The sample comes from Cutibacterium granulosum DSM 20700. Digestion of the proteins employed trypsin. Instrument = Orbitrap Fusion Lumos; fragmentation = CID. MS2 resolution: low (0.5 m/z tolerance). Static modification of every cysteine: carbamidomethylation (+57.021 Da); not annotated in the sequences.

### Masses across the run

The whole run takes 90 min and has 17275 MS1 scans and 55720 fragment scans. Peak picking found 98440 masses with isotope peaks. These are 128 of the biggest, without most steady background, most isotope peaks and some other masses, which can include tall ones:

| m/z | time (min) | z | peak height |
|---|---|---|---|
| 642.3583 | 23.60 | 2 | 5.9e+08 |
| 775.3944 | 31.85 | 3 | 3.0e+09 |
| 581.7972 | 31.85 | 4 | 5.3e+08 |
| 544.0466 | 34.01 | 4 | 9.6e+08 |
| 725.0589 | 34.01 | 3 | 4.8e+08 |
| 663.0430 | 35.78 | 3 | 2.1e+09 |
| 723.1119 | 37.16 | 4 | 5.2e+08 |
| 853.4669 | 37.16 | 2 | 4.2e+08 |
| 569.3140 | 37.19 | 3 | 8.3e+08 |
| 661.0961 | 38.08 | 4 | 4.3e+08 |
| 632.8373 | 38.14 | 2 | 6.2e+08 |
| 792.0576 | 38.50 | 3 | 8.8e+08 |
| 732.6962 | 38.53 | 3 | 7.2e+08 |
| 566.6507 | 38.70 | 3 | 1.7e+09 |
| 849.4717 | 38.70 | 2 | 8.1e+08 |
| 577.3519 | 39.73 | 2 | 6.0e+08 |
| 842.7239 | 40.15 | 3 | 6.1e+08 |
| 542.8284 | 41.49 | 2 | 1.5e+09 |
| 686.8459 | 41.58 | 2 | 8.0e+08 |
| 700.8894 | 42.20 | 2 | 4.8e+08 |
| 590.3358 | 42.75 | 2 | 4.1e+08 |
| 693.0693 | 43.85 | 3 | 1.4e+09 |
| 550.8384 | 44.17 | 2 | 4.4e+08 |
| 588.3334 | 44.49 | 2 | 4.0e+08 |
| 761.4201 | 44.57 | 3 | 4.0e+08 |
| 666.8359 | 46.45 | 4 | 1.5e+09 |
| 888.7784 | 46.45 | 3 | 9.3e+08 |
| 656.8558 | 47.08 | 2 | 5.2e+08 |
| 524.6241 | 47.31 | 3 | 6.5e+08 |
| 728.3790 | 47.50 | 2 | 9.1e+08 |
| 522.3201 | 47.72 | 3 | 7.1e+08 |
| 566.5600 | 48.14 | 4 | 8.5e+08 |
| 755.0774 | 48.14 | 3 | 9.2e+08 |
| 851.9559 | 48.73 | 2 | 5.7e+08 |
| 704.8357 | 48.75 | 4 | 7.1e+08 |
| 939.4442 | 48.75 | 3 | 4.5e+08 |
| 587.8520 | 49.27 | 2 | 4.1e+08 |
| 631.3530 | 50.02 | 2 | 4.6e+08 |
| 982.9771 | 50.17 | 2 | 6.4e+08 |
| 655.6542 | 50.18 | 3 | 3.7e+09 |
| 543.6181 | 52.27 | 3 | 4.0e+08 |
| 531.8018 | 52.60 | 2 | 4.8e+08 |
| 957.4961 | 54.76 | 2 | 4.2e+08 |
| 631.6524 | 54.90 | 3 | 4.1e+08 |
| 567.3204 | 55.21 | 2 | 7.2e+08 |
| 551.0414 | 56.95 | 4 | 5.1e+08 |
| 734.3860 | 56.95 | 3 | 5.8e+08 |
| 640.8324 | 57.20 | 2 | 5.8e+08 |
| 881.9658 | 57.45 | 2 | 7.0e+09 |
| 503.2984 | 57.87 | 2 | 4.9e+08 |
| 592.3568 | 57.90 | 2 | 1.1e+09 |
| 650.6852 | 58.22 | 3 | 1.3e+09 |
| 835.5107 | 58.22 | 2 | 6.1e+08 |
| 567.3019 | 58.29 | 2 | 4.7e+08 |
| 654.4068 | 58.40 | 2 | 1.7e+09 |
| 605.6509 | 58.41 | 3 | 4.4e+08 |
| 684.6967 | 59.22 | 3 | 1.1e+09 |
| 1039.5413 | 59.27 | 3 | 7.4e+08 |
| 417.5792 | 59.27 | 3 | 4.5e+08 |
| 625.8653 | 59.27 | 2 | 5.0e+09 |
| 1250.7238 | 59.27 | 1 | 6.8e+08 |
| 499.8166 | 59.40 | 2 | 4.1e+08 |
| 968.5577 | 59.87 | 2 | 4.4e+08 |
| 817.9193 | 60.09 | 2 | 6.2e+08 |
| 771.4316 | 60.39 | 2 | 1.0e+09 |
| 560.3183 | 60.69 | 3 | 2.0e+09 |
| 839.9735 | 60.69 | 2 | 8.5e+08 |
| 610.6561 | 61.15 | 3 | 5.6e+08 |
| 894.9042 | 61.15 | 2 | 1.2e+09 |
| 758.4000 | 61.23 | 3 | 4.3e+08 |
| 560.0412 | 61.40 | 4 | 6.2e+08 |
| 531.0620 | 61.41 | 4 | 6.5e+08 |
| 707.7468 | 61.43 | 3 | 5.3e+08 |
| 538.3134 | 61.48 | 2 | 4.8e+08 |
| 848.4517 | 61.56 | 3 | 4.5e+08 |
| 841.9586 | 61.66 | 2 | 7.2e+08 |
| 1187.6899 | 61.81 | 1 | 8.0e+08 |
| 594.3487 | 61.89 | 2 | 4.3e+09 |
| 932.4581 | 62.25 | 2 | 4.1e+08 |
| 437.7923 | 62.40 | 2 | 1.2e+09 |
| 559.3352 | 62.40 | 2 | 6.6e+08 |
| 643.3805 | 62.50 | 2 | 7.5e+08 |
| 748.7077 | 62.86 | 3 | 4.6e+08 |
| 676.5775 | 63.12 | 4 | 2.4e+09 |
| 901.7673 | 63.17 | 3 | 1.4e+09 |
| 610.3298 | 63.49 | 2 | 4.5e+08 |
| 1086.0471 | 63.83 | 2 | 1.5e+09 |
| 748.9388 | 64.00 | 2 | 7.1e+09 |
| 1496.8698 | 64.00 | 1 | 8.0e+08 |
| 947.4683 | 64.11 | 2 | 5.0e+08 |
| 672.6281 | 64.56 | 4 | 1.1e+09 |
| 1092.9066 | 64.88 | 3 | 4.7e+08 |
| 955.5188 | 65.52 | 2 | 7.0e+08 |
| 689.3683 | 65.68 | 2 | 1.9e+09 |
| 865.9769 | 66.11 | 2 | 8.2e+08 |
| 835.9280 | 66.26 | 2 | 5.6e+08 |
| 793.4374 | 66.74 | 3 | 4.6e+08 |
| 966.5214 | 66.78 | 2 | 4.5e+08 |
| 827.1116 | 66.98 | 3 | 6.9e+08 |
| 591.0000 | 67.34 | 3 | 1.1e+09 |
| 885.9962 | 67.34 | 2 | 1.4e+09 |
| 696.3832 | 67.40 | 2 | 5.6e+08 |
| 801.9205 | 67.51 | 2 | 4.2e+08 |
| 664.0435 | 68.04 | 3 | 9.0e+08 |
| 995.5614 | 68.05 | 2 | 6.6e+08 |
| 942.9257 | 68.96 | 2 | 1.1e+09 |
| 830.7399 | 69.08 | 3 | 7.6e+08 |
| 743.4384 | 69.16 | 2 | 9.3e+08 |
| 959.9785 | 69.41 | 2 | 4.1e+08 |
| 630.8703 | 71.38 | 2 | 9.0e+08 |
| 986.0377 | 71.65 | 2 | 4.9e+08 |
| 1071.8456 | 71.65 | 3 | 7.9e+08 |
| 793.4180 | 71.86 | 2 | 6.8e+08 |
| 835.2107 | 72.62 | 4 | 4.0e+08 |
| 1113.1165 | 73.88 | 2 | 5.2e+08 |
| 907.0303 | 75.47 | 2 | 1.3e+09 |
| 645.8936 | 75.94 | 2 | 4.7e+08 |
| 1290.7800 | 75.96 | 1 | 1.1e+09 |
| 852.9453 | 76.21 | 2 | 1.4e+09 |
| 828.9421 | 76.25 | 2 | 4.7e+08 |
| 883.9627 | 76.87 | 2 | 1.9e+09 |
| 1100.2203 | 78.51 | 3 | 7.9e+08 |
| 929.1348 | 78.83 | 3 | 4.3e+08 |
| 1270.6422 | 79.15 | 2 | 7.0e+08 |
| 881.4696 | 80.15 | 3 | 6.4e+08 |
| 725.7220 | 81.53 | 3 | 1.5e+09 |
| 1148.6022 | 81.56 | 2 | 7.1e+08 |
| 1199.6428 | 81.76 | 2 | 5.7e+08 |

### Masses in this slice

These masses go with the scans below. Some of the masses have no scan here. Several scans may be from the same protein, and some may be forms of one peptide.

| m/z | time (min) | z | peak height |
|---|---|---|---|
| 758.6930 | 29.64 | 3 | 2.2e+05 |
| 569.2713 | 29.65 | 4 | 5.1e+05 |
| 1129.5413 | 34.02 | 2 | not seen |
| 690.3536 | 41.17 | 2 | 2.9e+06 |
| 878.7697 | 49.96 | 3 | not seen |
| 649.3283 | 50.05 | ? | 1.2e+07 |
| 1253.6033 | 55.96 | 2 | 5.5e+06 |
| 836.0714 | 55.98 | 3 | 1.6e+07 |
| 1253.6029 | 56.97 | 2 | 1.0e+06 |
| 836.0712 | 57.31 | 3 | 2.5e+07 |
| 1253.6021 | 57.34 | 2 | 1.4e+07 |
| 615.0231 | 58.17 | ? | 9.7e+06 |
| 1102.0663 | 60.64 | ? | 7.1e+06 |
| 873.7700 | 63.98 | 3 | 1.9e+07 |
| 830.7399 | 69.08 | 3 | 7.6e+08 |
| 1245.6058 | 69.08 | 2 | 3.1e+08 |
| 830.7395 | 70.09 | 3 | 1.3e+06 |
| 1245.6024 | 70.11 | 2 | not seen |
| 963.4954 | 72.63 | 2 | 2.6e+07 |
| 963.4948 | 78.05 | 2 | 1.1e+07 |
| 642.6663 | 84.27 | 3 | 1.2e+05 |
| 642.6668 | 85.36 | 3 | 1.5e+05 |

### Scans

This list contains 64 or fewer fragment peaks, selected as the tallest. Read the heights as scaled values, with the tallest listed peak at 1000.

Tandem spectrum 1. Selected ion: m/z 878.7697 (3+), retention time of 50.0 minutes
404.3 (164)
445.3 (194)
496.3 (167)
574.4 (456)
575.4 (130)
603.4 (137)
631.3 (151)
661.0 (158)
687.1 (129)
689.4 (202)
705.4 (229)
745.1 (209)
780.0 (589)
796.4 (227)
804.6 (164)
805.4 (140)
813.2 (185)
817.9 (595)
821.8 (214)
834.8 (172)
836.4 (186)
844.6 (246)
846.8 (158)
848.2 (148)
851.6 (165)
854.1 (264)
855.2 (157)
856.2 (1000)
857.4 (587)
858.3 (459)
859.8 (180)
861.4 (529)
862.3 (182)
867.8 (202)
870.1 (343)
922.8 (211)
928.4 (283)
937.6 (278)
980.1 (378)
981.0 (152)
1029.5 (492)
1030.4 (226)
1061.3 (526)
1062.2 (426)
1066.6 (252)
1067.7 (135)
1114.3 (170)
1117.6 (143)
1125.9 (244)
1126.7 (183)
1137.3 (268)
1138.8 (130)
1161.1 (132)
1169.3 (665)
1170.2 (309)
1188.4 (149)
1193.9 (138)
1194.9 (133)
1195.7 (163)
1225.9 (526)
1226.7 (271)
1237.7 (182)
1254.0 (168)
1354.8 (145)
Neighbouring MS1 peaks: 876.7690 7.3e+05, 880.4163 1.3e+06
Putative peptide: AILSEYNHPLVTMVETM[Oxidation]DEAARK - favoured or AILSEYNHPLVTM[Oxidation]VETMDEAARK - outside chance
From: Succinate--CoA ligase [ADP-forming] subunit beta (sucC, U1FB21)
Peak labels, taking the likeliest candidate: y(4) at 445.3 | y(5) at 574.4 | y(6) at 689.4 | y(7) at 836.4 | y(8) at 937.6 | y(9) at 1066.6 | y(15)++ at 854.1 | y(16)++ at 922.8 | y(18)++ at 1061.3 | y(19)++ at 1125.9 | y(20)++ at 1169.3 | y(20)+++ at 780.0 | y(21)++ at 1225.9 | y(21)+++ at 817.9 | b(8) at 928.4 | b(10) at 1138.8 | b(11) at 1237.7 | b(5)-H2O at 496.3 | b(12)-H2O++ at 661.0 | y(5) 13C at 575.4 | y(9) 13C at 1067.7

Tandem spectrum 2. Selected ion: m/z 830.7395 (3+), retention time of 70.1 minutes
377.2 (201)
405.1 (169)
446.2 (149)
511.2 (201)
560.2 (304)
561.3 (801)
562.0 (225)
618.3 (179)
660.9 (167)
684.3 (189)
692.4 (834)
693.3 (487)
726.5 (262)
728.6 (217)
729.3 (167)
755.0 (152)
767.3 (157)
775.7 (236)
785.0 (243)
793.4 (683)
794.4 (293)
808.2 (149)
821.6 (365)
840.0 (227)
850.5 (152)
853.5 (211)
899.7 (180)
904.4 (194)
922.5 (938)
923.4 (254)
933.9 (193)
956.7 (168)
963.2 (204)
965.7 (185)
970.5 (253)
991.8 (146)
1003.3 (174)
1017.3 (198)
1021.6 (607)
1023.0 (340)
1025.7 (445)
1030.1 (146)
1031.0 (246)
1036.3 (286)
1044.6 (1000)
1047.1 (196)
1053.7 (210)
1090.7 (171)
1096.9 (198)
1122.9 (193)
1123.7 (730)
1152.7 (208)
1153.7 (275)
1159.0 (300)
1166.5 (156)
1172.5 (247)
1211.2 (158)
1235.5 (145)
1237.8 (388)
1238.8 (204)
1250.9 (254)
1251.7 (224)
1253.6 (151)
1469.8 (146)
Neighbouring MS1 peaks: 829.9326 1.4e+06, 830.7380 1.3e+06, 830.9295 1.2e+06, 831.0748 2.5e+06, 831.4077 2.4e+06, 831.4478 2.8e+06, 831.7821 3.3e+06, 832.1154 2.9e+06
Putative peptide: AILSEYNHPLVTMVETMDEAAR - secure
From: Succinate--CoA ligase [ADP-forming] subunit beta (sucC, U1FB21)
Peak labels: y(4) at 446.2 | y(5) at 561.3 | y(6) at 692.4 | y(7) at 793.4 | y(8) at 922.5 | y(9) at 1021.6 | y(10) at 1152.7 | y(11) at 1253.6 | y(15)++ at 850.5 | y(18)++ at 1053.7 | y(20)++ at 1153.7 | b(9) at 1025.7 | b(11) at 1237.8 | b(13) at 1469.8 | b(14)++ at 785.0 | b(17)++ at 965.7 | b(18)++ at 1023.0 | b(21)++ at 1159.0 | y(8)-H2O at 904.4 | b(17)-H2O++ at 956.7 | y(6) 13C at 693.3 | y(7) 13C at 794.4 | y(8) 13C at 923.4 | b(11) 13C at 1238.8

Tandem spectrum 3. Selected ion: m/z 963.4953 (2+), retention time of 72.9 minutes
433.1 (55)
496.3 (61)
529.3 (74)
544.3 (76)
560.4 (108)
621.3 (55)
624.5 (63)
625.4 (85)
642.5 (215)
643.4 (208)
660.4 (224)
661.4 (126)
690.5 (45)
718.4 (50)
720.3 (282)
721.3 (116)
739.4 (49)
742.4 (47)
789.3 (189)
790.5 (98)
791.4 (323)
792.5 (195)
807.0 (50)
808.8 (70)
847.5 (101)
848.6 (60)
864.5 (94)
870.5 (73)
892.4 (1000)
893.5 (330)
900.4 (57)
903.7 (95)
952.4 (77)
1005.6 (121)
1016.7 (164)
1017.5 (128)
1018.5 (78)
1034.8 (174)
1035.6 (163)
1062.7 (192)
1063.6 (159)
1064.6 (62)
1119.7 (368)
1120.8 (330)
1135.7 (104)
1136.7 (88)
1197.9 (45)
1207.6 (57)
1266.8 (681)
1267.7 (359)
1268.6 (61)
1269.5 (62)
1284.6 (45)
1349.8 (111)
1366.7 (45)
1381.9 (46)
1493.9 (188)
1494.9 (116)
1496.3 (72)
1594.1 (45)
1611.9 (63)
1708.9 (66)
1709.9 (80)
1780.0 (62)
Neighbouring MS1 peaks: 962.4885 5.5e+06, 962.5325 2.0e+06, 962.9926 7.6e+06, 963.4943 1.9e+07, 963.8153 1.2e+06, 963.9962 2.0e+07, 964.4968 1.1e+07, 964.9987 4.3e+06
Putative peptide: SVFVNIFGGITACDQVAK - secure
From: Succinate--CoA ligase [ADP-forming] subunit beta (sucC, U1FB21)
Peak labels: y(5) at 560.4 | y(6) at 720.3 | y(7) at 791.4 | y(8) at 892.4 | y(9) at 1005.6 | y(10) at 1062.7 | y(11) at 1119.7 | y(12) at 1266.8 | y(13)++ at 690.5 | y(14) at 1493.9 | y(16)++ at 870.5 | b(6) at 660.4 | b(8) at 864.5 | b(10) at 1034.8 | b(11) at 1135.7 | b(13) at 1366.7 | b(16) at 1708.9 | b(17) at 1780.0 | b(5)-H2O at 529.3 | b(6)-H2O at 642.5 | b(8)-NH3 at 847.5 | b(9)-H2O at 903.7 | b(10)-H2O at 1016.7 | b(13)-NH3 at 1349.8 | b(6) 13C at 661.4 | y(6) 13C at 721.3 | y(7) 13C at 792.5 | b(8)-NH3 13C at 848.6 | y(8) 13C at 893.5 | b(10)-H2O 13C at 1017.5 | y(10) 13C at 1063.6 | y(11) 13C at 1120.8 | b(11) 13C at 1136.7 | y(12) 13C at 1267.7 | y(14) 13C at 1494.9 | b(16) 13C at 1709.9

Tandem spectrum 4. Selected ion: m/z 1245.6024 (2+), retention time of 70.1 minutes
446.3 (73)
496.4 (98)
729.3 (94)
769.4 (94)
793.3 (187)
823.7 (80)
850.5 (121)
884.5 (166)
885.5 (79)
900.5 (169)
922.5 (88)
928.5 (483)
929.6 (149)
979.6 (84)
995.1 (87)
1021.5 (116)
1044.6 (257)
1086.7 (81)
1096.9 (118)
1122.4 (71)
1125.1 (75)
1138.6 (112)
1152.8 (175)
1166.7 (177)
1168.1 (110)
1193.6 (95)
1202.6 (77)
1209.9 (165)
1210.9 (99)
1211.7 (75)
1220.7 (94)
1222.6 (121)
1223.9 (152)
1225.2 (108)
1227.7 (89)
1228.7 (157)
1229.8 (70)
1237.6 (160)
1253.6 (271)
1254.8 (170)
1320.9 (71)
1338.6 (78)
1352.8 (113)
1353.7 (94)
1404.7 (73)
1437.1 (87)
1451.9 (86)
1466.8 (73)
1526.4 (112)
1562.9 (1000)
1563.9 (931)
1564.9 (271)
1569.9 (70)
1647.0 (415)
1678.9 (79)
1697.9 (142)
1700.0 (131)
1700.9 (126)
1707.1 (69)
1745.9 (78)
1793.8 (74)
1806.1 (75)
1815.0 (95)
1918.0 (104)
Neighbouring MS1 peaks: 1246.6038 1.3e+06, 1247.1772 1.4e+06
Same neutral mass as scan 2, in a different charge state and at about the same time. The peaks in common include scan 2's y(4), y(7), y(8), y(9), y(10), y(11) and y(15)++.
Putative peptide: AILSEYNHPLVTMVETMDEAAR - secure
From: Succinate--CoA ligase [ADP-forming] subunit beta (sucC, U1FB21)
Peak labels: y(4) at 446.3 | y(7) at 793.3 | y(8) at 922.5 | y(9) at 1021.5 | y(10) at 1152.8 | y(11) at 1253.6 | y(12) at 1352.8 | y(14) at 1562.9 | y(15) at 1700.0 | y(15)++ at 850.5 | b(8) at 928.5 | b(10) at 1138.6 | b(12) at 1338.6 | b(15) at 1697.9 | y(18)-H2O++ at 1044.6 | b(5)-H2O at 496.4 | b(11)-NH3 at 1220.7 | b(12)-H2O at 1320.9 | b(13)-H2O at 1451.9 | a(8) at 900.5 | b(8) 13C at 929.6 | y(11) 13C at 1254.8 | y(12) 13C at 1353.7 | y(14) 13C at 1563.9 | y(15) 13C at 1700.9

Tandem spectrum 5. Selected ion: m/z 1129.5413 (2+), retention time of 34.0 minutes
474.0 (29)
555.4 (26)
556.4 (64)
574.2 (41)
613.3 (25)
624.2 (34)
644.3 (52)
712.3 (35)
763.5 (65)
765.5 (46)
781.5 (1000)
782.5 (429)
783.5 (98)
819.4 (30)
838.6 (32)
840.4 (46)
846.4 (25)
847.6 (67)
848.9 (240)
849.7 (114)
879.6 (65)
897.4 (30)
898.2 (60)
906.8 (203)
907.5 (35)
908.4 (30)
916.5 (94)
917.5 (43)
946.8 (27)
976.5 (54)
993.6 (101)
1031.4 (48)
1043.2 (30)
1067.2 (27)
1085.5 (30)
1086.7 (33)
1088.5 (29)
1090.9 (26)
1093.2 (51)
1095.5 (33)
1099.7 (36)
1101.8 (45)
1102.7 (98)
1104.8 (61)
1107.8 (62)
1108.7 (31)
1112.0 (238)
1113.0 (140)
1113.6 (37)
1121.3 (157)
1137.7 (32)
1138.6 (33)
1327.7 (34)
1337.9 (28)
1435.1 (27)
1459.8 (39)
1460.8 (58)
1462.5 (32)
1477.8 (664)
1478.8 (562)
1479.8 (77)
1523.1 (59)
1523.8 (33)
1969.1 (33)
Putative peptide: MTVDDNASFRQPDHAALVDR - probable
From: Succinate--CoA ligase [ADP-forming] subunit beta (sucC, U1FB21)
Peak labels: y(6) at 644.3 | y(7) at 781.5 | y(9) at 993.6 | y(15)++ at 848.9 | y(16)++ at 906.8 | b(10) at 1137.7 | b(13) at 1477.8 | b(18) at 1969.1 | y(5)-H2O at 555.4 | y(5)-NH3 at 556.4 | y(7)-H2O at 763.5 | y(8)-NH3 at 879.6 | y(9)-NH3 at 976.5 | y(10)-NH3 at 1104.8 | b(13)-H2O at 1459.8 | b(13)-NH3 at 1460.8 | y(7) 13C at 782.5 | b(13) 13C at 1478.8

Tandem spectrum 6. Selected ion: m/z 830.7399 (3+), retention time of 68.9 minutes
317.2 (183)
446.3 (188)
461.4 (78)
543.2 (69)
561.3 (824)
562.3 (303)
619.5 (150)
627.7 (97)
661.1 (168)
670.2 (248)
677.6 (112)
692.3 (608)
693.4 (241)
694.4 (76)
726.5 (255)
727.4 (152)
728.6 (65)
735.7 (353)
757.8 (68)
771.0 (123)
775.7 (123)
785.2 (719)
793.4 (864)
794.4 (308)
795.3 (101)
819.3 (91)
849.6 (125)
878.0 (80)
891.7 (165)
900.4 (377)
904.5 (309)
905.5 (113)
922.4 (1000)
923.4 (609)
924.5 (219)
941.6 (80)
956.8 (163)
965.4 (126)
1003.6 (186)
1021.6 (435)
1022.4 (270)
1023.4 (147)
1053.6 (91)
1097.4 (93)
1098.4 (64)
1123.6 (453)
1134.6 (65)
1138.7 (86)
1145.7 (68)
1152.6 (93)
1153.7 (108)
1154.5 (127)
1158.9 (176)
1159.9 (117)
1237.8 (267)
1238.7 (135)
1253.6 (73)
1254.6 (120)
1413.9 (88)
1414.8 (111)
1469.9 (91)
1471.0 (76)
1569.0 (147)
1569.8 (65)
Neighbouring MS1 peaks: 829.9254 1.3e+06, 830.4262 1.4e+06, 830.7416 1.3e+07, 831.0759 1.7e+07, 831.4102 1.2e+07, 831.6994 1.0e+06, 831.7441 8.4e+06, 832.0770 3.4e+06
The same precursor as scan 2. Recurring here: scan 2's y(6), y(7), y(8), y(9), y(10), y(11), y(18)++ and y(20)++.
Putative peptide: AILSEYNHPLVTMVETMDEAAR - secure
From: Succinate--CoA ligase [ADP-forming] subunit beta (sucC, U1FB21)
Peak labels: y(3) at 317.2 | y(4) at 446.3 | y(5) at 561.3 | y(6) at 692.3 | y(7) at 793.4 | y(8) at 922.4 | y(9) at 1021.6 | y(10) at 1152.6 | y(11) at 1253.6 | y(11)++ at 627.7 | y(18)++ at 1053.6 | y(19)++ at 1097.4 | y(20)++ at 1153.7 | b(10) at 1138.7 | b(11) at 1237.8 | b(11)++ at 619.5 | b(12)++ at 670.2 | b(13) at 1469.9 | b(13)++ at 735.7 | b(14) at 1569.0 | b(14)++ at 785.2 | b(15)++ at 849.6 | b(16)++ at 900.4 | b(17)++ at 965.4 | b(21)++ at 1158.9 | y(5)-H2O at 543.2 | y(9)-H2O at 1003.6 | y(10)-H2O at 1134.6 | b(12)-H2O++ at 661.1 | b(13)-H2O++ at 726.5 | y(5) 13C at 562.3 | y(6) 13C at 693.4 | y(7) 13C at 794.4 | y(8) 13C at 923.4 | y(9) 13C at 1022.4 | b(11) 13C at 1238.7 | b(13) 13C at 1471.0 | b(14) 13C at 1569.8

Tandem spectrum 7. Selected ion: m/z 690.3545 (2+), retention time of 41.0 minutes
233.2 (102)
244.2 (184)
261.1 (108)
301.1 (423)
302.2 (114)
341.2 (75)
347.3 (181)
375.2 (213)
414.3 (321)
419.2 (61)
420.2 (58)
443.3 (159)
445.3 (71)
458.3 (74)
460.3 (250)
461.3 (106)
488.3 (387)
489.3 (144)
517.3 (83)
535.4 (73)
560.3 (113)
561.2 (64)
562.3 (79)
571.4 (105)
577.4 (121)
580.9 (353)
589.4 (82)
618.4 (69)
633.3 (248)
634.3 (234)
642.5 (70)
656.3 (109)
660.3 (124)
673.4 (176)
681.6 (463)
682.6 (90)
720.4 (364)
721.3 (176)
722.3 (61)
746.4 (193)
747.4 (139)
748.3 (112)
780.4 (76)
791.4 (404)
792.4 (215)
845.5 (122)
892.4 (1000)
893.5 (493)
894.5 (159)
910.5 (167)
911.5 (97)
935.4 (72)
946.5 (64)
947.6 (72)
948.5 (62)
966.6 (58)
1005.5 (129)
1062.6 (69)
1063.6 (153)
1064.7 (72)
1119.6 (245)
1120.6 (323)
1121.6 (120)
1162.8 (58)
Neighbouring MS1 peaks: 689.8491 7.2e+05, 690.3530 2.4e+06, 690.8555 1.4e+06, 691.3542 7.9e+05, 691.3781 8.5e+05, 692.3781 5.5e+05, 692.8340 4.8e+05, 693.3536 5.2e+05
Against scan 3, this peptide measures about 546.28 Da lighter. Shared peaks include that scan's y(5), y(6), y(7), y(8), y(9), y(10) and y(11). Moved by the same mass: scan 3's b(10) to 488.3 (b(5) here), b(11) to 589.4 (b(6) here), b(16) to 1162.8 (b(11) here).
Putative peptide: IFGGITACDQVAK - secure
From: Succinate--CoA ligase [ADP-forming] subunit beta (sucC, U1FB21)
Peak labels: y(4) at 445.3 | y(5) at 560.3 | y(6) at 720.4 | y(7) at 791.4 | y(8) at 892.4 | y(9) at 1005.5 | y(10) at 1062.6 | y(11) at 1119.6 | b(2) at 261.1 | b(4) at 375.2 | b(5) at 488.3 | b(6) at 589.4 | b(7) at 660.3 | b(9) at 935.4 | b(10) at 1063.6 | b(11) at 1162.8 | b(2)-NH3 at 244.2 | b(6)-H2O at 571.4 | b(7)-H2O at 642.5 | a(2) at 233.2 | a(4) at 347.3 | a(5) at 460.3 | parent-H2O++ at 681.6 | b(5) 13C at 489.3 | y(6) 13C at 721.3 | y(7) 13C at 792.4 | y(8) 13C at 893.5 | b(10) 13C at 1064.7

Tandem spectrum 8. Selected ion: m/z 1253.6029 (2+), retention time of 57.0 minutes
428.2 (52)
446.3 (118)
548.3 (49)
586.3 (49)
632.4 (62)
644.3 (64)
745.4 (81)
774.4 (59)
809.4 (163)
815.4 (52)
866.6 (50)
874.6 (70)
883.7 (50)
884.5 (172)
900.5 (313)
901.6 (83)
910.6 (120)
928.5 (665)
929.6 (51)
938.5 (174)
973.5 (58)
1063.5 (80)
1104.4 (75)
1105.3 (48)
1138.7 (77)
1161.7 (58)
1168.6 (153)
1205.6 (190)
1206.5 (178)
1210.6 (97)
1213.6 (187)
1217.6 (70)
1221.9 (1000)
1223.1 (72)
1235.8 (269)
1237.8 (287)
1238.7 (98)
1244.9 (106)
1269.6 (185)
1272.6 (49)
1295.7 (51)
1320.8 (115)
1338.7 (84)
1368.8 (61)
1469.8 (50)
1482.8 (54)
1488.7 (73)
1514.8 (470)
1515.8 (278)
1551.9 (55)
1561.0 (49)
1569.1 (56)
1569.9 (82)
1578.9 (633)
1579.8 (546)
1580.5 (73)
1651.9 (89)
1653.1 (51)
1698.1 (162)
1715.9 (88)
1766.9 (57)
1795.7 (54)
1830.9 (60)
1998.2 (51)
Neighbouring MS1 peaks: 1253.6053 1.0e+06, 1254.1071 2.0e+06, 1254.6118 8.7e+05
Compared with scan 6, the neutral mass is about 15.99 Da heavier. Recurring here: that scan's b(10), b(11), b(13), b(14) and y(4). Moved by the same mass, divided by the ion's charge: that scan's y(7) to 809.4, y(8) to 938.5, y(10) to 1168.6, y(11) to 1269.6, y(20)++ to 1161.7.
Putative peptide: AILSEYNHPLVTMVETM[Oxidation]DEAAR - secure
From: Succinate--CoA ligase [ADP-forming] subunit beta (sucC, U1FB21)
Peak labels: y(4) at 446.3 | y(7) at 809.4 | y(8) at 938.5 | y(10) at 1168.6 | y(11) at 1269.6 | y(12) at 1368.8 | y(14) at 1578.9 | y(15) at 1715.9 | y(20)++ at 1161.7 | b(8) at 928.5 | b(10) at 1138.7 | b(11) at 1237.8 | b(12) at 1338.7 | b(13) at 1469.8 | b(14) at 1569.1 | b(15) at 1698.1 | y(14)-H2O at 1561.0 | b(7)-NH3 at 774.4 | b(8)-H2O at 910.6 | b(12)-H2O at 1320.8 | b(14)-NH3 at 1551.9 | parent-H2O++ at 1244.9 | b(8) 13C at 929.6 | b(11) 13C at 1238.7 | y(14) 13C at 1579.8

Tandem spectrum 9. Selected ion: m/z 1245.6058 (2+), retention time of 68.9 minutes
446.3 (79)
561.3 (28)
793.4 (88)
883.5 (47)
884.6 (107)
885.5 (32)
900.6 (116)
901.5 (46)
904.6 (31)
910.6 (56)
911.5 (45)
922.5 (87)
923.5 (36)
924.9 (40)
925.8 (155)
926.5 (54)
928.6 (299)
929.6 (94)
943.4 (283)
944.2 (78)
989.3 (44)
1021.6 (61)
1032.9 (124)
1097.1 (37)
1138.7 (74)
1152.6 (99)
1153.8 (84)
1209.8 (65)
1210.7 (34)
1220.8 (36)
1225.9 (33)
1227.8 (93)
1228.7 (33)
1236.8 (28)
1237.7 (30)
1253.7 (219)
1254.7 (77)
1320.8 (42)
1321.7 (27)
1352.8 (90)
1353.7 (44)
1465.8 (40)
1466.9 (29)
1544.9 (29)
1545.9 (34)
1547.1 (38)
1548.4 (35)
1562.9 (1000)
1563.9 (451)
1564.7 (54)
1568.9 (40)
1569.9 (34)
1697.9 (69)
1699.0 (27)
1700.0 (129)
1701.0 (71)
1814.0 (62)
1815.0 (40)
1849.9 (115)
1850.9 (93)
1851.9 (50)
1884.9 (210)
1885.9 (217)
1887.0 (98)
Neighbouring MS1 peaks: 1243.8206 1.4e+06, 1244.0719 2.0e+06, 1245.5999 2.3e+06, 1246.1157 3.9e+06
Same neutral mass as scan 2, in a different charge state. Recurring here: that scan's b(11), y(4), y(5), y(7), y(8), y(9), y(10) and y(11).
Putative peptide: AILSEYNHPLVTMVETMDEAAR - secure
From: Succinate--CoA ligase [ADP-forming] subunit beta (sucC, U1FB21)
Peak labels: y(4) at 446.3 | y(5) at 561.3 | y(7) at 793.4 | y(8) at 922.5 | y(9) at 1021.6 | y(10) at 1152.6 | y(11) at 1253.7 | y(12) at 1352.8 | y(13) at 1465.8 | y(14) at 1562.9 | y(15) at 1700.0 | y(16) at 1814.0 | y(17)++ at 989.3 | y(19)++ at 1097.1 | b(8) at 928.6 | b(10) at 1138.7 | b(11) at 1237.7 | b(14) at 1568.9 | b(15) at 1697.9 | y(8)-H2O at 904.6 | y(14)-H2O at 1544.9 | y(14)-NH3 at 1545.9 | b(8)-H2O at 910.6 | b(11)-NH3 at 1220.8 | b(12)-H2O at 1320.8 | a(8) at 900.6 | a(11) at 1209.8 | y(8) 13C at 923.5 | b(8) 13C at 929.6 | y(11) 13C at 1254.7 | y(12) 13C at 1353.7 | y(13) 13C at 1466.9 | y(14) 13C at 1563.9 | b(14) 13C at 1569.9 | b(15) 13C at 1699.0 | y(15) 13C at 1701.0 | y(16) 13C at 1815.0

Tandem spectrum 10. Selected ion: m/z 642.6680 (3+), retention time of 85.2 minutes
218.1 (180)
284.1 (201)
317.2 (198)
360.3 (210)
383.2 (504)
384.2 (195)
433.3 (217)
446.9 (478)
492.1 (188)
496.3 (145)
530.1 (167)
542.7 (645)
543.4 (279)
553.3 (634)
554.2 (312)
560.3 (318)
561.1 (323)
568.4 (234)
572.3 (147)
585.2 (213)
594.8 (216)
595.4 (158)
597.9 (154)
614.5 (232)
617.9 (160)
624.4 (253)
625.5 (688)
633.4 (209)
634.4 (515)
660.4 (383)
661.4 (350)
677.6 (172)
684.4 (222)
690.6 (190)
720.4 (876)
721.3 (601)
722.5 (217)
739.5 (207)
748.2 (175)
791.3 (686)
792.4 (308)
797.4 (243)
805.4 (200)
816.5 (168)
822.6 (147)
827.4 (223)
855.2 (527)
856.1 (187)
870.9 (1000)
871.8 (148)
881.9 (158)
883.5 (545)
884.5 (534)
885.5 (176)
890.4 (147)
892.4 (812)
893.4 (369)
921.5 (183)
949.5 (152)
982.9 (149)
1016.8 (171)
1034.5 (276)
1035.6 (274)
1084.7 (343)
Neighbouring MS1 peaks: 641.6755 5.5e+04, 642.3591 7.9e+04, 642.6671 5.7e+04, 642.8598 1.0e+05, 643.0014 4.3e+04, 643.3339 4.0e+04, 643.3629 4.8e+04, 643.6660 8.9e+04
Same neutral mass as scan 3, in a different charge state, but 12 min later. The peaks in common include scan 3's b(6), b(10), y(5), y(6), y(7), y(8), y(13)++ and y(16)++.
Putative peptide: SVFVNIFGGITACDQVAK - secure
From: Succinate--CoA ligase [ADP-forming] subunit beta (sucC, U1FB21)
Peak labels: y(2) at 218.1 | y(3) at 317.2 | y(5) at 560.3 | y(6) at 720.4 | y(7) at 791.3 | y(8) at 892.4 | y(8)++ at 446.9 | y(13)++ at 690.6 | y(15)++ at 797.4 | y(16)++ at 870.9 | b(4) at 433.3 | b(6) at 660.4 | b(9) at 921.5 | b(10) at 1034.5 | b(11)++ at 568.4 | b(15)++ at 805.4 | b(16)++ at 855.2 | b(17)++ at 890.4 | b(12)-H2O++ at 594.8 | y(7) 13C at 792.4 | y(8) 13C at 893.4

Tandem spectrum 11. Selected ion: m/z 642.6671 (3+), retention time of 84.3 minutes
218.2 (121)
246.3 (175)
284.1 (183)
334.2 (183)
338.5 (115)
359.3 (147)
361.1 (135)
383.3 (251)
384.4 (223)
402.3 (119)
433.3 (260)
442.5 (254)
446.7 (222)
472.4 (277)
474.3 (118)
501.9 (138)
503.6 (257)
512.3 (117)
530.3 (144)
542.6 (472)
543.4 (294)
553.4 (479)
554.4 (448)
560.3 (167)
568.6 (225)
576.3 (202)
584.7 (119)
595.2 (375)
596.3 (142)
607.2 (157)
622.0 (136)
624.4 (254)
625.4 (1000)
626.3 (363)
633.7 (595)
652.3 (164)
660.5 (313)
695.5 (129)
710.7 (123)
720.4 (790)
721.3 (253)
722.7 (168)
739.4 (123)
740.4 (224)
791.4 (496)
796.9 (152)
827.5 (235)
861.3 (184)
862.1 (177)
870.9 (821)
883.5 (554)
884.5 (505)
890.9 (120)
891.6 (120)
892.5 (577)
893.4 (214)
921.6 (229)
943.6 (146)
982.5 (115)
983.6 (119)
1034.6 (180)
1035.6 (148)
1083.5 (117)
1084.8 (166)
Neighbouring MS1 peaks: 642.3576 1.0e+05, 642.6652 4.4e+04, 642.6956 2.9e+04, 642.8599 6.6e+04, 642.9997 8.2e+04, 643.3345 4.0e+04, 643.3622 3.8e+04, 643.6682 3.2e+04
The same precursor as scan 10. The peaks in common include scan 10's b(10), b(11)++, y(2), y(5), y(6), y(7), y(8) and y(16)++.
Putative peptide: SVFVNIFGGITACDQVAK - secure
From: Succinate--CoA ligase [ADP-forming] subunit beta (sucC, U1FB21)
Peak labels: y(2) at 218.2 | y(5) at 560.3 | y(6) at 720.4 | y(7) at 791.4 | y(8) at 892.5 | y(9)++ at 503.6 | y(12)++ at 633.7 | y(16)++ at 870.9 | b(3) at 334.2 | b(4) at 433.3 | b(6) at 660.5 | b(9) at 921.6 | b(10) at 1034.6 | b(11)++ at 568.6 | b(5)-NH3 at 530.3 | b(12)-H2O++ at 595.2 | y(6) 13C at 721.3 | y(8) 13C at 893.4 | b(10) 13C at 1035.6

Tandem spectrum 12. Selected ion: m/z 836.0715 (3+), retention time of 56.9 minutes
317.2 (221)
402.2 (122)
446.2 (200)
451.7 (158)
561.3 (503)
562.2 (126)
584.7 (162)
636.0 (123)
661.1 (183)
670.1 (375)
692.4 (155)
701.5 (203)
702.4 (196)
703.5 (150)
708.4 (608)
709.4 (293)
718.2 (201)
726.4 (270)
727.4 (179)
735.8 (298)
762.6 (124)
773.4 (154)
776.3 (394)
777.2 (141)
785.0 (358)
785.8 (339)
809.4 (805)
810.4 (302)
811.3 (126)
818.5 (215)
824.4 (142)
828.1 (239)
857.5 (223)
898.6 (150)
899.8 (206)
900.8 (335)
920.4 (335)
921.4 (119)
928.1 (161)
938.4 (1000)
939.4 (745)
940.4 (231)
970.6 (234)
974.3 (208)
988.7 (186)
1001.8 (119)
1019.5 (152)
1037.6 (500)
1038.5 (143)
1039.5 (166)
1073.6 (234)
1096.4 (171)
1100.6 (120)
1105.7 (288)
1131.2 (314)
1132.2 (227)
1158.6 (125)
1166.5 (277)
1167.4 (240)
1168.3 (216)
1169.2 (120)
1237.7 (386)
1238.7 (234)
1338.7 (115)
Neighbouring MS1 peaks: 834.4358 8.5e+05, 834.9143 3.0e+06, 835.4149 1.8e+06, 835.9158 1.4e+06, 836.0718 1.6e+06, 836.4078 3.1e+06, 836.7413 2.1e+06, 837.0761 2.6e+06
The same neutral mass as scan 8, in a different charge state and at about the same time. Recurring here: that scan's b(11), b(12), y(4), y(7) and y(8).
Putative peptide: AILSEYNHPLVTMVETM[Oxidation]DEAAR - secure
From: Succinate--CoA ligase [ADP-forming] subunit beta (sucC, U1FB21)
Peak labels: y(3) at 317.2 | y(4) at 446.2 | y(5) at 561.3 | y(6) at 708.4 | y(7) at 809.4 | y(8) at 938.4 | y(9) at 1037.6 | b(11) at 1237.7 | b(12) at 1338.7 | b(12)++ at 670.1 | b(13)++ at 735.8 | b(14)++ at 785.0 | b(20)++ at 1131.2 | b(21)++ at 1166.5 | b(7)-H2O at 773.4 | b(12)-H2O++ at 661.1 | y(5) 13C at 562.2 | y(6) 13C at 709.4 | y(7) 13C at 810.4 | y(8) 13C at 939.4 | y(9) 13C at 1038.5 | b(11) 13C at 1238.7

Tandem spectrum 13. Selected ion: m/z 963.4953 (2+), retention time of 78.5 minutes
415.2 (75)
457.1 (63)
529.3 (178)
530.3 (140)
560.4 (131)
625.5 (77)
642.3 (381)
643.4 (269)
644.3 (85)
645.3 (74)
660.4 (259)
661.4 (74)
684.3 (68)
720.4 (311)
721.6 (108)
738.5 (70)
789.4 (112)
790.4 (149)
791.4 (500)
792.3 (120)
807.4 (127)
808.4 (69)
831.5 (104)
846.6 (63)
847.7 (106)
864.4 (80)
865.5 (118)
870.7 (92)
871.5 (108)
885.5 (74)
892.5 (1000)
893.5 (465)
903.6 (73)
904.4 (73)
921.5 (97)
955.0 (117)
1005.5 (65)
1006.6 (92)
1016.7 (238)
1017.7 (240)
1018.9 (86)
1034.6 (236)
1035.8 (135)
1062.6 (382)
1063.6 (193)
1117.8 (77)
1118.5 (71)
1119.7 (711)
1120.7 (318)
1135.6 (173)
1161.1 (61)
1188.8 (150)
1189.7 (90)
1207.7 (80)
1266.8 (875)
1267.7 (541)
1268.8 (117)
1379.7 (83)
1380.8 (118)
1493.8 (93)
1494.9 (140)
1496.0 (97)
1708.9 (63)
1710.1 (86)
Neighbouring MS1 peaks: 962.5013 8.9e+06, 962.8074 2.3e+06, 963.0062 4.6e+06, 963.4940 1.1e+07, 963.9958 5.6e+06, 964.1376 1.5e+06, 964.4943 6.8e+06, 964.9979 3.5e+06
The same precursor as scan 3, but 6 min later. The peaks in common include that scan's y(7), y(8), y(9), y(10), y(11), y(12), y(14) and y(16)++.
Putative peptide: SVFVNIFGGITACDQVAK - secure
From: Succinate--CoA ligase [ADP-forming] subunit beta (sucC, U1FB21)
Peak labels: y(5) at 560.4 | y(6) at 720.4 | y(7) at 791.4 | y(8) at 892.5 | y(9) at 1005.5 | y(10) at 1062.6 | y(11) at 1119.7 | y(12) at 1266.8 | y(13) at 1379.7 | y(14) at 1493.8 | y(16)++ at 870.7 | b(6) at 660.4 | b(7) at 807.4 | b(8) at 864.4 | b(9) at 921.5 | b(10) at 1034.6 | b(11) at 1135.6 | b(16) at 1708.9 | y(14)-H2O++ at 738.5 | b(4)-H2O at 415.2 | b(5)-H2O at 529.3 | b(6)-H2O at 642.3 | b(7)-H2O at 789.4 | b(7)-NH3 at 790.4 | b(8)-H2O at 846.6 | b(8)-NH3 at 847.7 | b(9)-H2O at 903.6 | b(10)-H2O at 1016.7 | b(10)-NH3 at 1017.7 | b(11)-H2O at 1117.8 | b(11)-NH3 at 1118.5 | b(12)-H2O at 1188.8 | a(10) at 1006.6 | b(6) 13C at 661.4 | y(6) 13C at 721.6 | y(7) 13C at 792.3 | b(7) 13C at 808.4 | y(8) 13C at 893.5 | b(10)-NH3 13C at 1018.9 | y(10) 13C at 1063.6 | y(11) 13C at 1120.7 | y(12) 13C at 1267.7

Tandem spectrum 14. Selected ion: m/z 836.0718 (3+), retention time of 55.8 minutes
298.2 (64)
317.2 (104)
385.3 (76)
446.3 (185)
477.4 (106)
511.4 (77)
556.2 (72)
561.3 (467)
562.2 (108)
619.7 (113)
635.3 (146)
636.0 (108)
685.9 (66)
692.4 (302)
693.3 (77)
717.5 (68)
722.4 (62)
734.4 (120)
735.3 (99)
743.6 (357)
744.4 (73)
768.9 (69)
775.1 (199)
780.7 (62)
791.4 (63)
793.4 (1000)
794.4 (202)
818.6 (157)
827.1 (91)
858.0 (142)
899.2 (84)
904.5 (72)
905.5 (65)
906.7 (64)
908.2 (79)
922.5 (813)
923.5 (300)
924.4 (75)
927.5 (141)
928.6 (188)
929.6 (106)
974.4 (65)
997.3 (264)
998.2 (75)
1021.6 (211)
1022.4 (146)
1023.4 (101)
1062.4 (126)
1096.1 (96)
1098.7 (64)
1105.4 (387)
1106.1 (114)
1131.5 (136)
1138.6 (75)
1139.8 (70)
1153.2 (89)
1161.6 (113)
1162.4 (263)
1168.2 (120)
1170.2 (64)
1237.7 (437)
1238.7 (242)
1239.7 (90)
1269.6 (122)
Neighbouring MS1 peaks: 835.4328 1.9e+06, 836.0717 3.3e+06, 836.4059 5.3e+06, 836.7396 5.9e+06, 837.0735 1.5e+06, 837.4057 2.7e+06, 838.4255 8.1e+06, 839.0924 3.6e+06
The same precursor as scan 12. A modification may sit on another residue here, which would move the fragments between the two sites. Recurring here: scan 12's b(11), b(20)++, y(3), y(4) and y(5).
Putative peptide: AILSEYNHPLVTM[Oxidation]VETMDEAAR - secure
From: Succinate--CoA ligase [ADP-forming] subunit beta (sucC, U1FB21)
Peak labels: y(3) at 317.2 | y(4) at 446.3 | y(5) at 561.3 | y(6) at 692.4 | y(7) at 793.4 | y(8) at 922.5 | y(9) at 1021.6 | y(9)++ at 511.4 | y(11) at 1269.6 | y(11)++ at 635.3 | y(17)++ at 997.3 | y(19)++ at 1105.4 | y(20)++ at 1161.6 | y(20)+++ at 775.1 | b(3) at 298.2 | b(4) at 385.3 | b(7) at 791.4 | b(8) at 928.6 | b(10) at 1138.6 | b(11) at 1237.7 | b(11)++ at 619.7 | b(13)++ at 743.6 | b(16)++ at 908.2 | b(20)++ at 1131.5 | y(8)-H2O at 904.5 | b(13)-H2O++ at 734.4 | b(16)-H2O++ at 899.2 | y(5) 13C at 562.2 | y(6) 13C at 693.3 | y(7) 13C at 794.4 | y(8) 13C at 923.5 | b(8) 13C at 929.6 | y(9) 13C at 1022.4 | b(11) 13C at 1238.7

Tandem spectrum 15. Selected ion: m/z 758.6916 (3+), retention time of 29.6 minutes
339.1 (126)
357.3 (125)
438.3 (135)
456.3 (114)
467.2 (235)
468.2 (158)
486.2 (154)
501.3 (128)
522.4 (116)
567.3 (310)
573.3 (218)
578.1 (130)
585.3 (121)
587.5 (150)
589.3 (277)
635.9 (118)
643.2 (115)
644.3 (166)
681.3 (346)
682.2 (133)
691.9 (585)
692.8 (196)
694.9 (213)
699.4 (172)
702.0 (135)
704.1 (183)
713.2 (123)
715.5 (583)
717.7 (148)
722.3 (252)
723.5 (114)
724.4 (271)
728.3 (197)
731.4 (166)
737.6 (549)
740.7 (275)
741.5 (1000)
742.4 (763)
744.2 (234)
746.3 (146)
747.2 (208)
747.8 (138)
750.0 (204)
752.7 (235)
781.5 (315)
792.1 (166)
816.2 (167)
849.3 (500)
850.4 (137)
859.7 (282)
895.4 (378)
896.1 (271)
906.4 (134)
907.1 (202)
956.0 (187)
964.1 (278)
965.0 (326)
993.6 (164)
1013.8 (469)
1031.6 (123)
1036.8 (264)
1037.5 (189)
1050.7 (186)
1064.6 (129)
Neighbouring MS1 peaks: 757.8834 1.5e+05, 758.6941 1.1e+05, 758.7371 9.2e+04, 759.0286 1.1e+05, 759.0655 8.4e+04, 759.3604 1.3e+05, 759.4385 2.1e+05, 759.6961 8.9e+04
Compared with scan 5, the neutral mass is about 15.98 Da heavier. The peaks in common include that scan's y(6), y(7), y(15)++ and y(16)++.
Putative peptide: M[Oxidation]TVDDNASFRQPDHAALVDR - secure
From: Succinate--CoA ligase [ADP-forming] subunit beta (sucC, U1FB21)
Peak labels: y(5) at 573.3 | y(6) at 644.3 | y(7) at 781.5 | y(14)++ at 792.1 | y(15)++ at 849.3 | y(16)++ at 906.4 | y(17)++ at 964.1 | y(18)++ at 1013.8 | b(5) at 578.1 | b(6) at 691.9 | parent-H2O+++ at 752.7 | b(6) 13C at 692.8

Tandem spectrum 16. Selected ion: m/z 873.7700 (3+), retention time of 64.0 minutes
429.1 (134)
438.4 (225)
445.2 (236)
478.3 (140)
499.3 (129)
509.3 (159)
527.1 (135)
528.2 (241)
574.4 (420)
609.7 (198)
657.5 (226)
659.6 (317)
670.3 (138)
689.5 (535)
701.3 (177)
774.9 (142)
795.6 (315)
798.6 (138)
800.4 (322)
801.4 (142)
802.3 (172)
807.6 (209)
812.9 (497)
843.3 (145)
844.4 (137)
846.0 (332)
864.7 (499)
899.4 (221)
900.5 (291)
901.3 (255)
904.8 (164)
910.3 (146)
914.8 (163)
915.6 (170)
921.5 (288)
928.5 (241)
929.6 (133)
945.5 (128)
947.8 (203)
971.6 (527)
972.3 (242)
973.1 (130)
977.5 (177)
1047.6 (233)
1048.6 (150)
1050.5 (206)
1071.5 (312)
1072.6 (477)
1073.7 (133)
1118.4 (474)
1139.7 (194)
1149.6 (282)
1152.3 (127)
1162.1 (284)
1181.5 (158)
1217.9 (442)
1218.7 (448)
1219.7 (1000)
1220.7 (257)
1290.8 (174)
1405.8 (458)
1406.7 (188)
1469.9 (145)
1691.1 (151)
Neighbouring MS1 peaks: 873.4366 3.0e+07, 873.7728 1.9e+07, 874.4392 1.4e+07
Against scan 6, this peptide measures about 129.09 Da heavier. Recurring here: scan 6's b(12)++ and b(16)++. Moved by the same mass, divided by the ion's charge: scan 6's y(18)++ to 1118.4 (y(19)++ here), y(20)++ to 1217.9 (y(21)++ here).
Putative peptide: AILSEYN[Deamidated]HPLVTMVETMDEAARK - favoured or AILSEYNHPLVTMVETMDEAARK selected as M+1 - outside chance
From: Succinate--CoA ligase [ADP-forming] subunit beta (sucC, U1FB21)
Peak labels, taking the likeliest candidate: y(4) at 445.2 | y(5) at 574.4 | y(6) at 689.5 | y(8) at 921.5 | y(9) at 1050.5 | y(10) at 1149.6 | y(15) at 1691.1 | y(15)++ at 846.0 | y(16)++ at 914.8 | y(17)++ at 972.3 | y(19)++ at 1118.4 | y(20)+++ at 774.9 | y(21)++ at 1217.9 | y(21)+++ at 812.9 | b(10) at 1139.7 | b(12)++ at 670.3 | b(16)++ at 900.5

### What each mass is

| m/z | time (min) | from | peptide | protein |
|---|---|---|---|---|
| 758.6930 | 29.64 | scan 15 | M[Oxidation]TVDDNASFRQPDHAALVDR | sucC |
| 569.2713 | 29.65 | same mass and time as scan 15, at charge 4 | M[Oxidation]TVDDNASFRQPDHAALVDR | sucC |
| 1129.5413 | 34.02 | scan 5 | MTVDDNASFRQPDHAALVDR | sucC |
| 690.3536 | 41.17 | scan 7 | IFGGITACDQVAK | sucC |
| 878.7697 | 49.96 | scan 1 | AILSEYNHPLVTMVETM[Oxidation]DEAARK (site uncertain) | sucC |
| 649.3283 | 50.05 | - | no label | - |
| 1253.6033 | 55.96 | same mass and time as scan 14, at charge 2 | AILSEYNHPLVTM[Oxidation]VETMDEAAR | sucC |
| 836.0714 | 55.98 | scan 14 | AILSEYNHPLVTM[Oxidation]VETMDEAAR | sucC |
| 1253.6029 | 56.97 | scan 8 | AILSEYNHPLVTMVETM[Oxidation]DEAAR | sucC |
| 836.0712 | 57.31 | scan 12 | AILSEYNHPLVTMVETM[Oxidation]DEAAR | sucC |
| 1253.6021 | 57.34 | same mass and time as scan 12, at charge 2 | AILSEYNHPLVTMVETM[Oxidation]DEAAR | sucC |
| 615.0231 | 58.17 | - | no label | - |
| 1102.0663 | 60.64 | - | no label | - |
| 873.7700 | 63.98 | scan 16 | AILSEYN[Deamidated]HPLVTMVETMDEAARK (uncertain) | sucC |
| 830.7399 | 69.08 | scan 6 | AILSEYNHPLVTMVETMDEAAR | sucC |
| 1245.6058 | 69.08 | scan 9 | AILSEYNHPLVTMVETMDEAAR | sucC |
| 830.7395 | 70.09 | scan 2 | AILSEYNHPLVTMVETMDEAAR | sucC |
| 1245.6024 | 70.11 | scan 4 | AILSEYNHPLVTMVETMDEAAR | sucC |
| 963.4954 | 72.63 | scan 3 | SVFVNIFGGITACDQVAK | sucC |
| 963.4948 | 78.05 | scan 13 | SVFVNIFGGITACDQVAK | sucC |
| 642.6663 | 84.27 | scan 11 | SVFVNIFGGITACDQVAK | sucC |
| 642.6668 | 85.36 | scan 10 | SVFVNIFGGITACDQVAK | sucC |

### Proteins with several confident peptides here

- Scans 1, 2, 3, 4, 5, 6, 7, 8, 9, 10, 11, 12, 13, 14, 15 and 16: 5 peptides of Succinate--CoA ligase [ADP-forming] subunit beta (sucC, U1FB21). These scans cover residues 209-228, 312-329 and 360-382 of its 391 residues.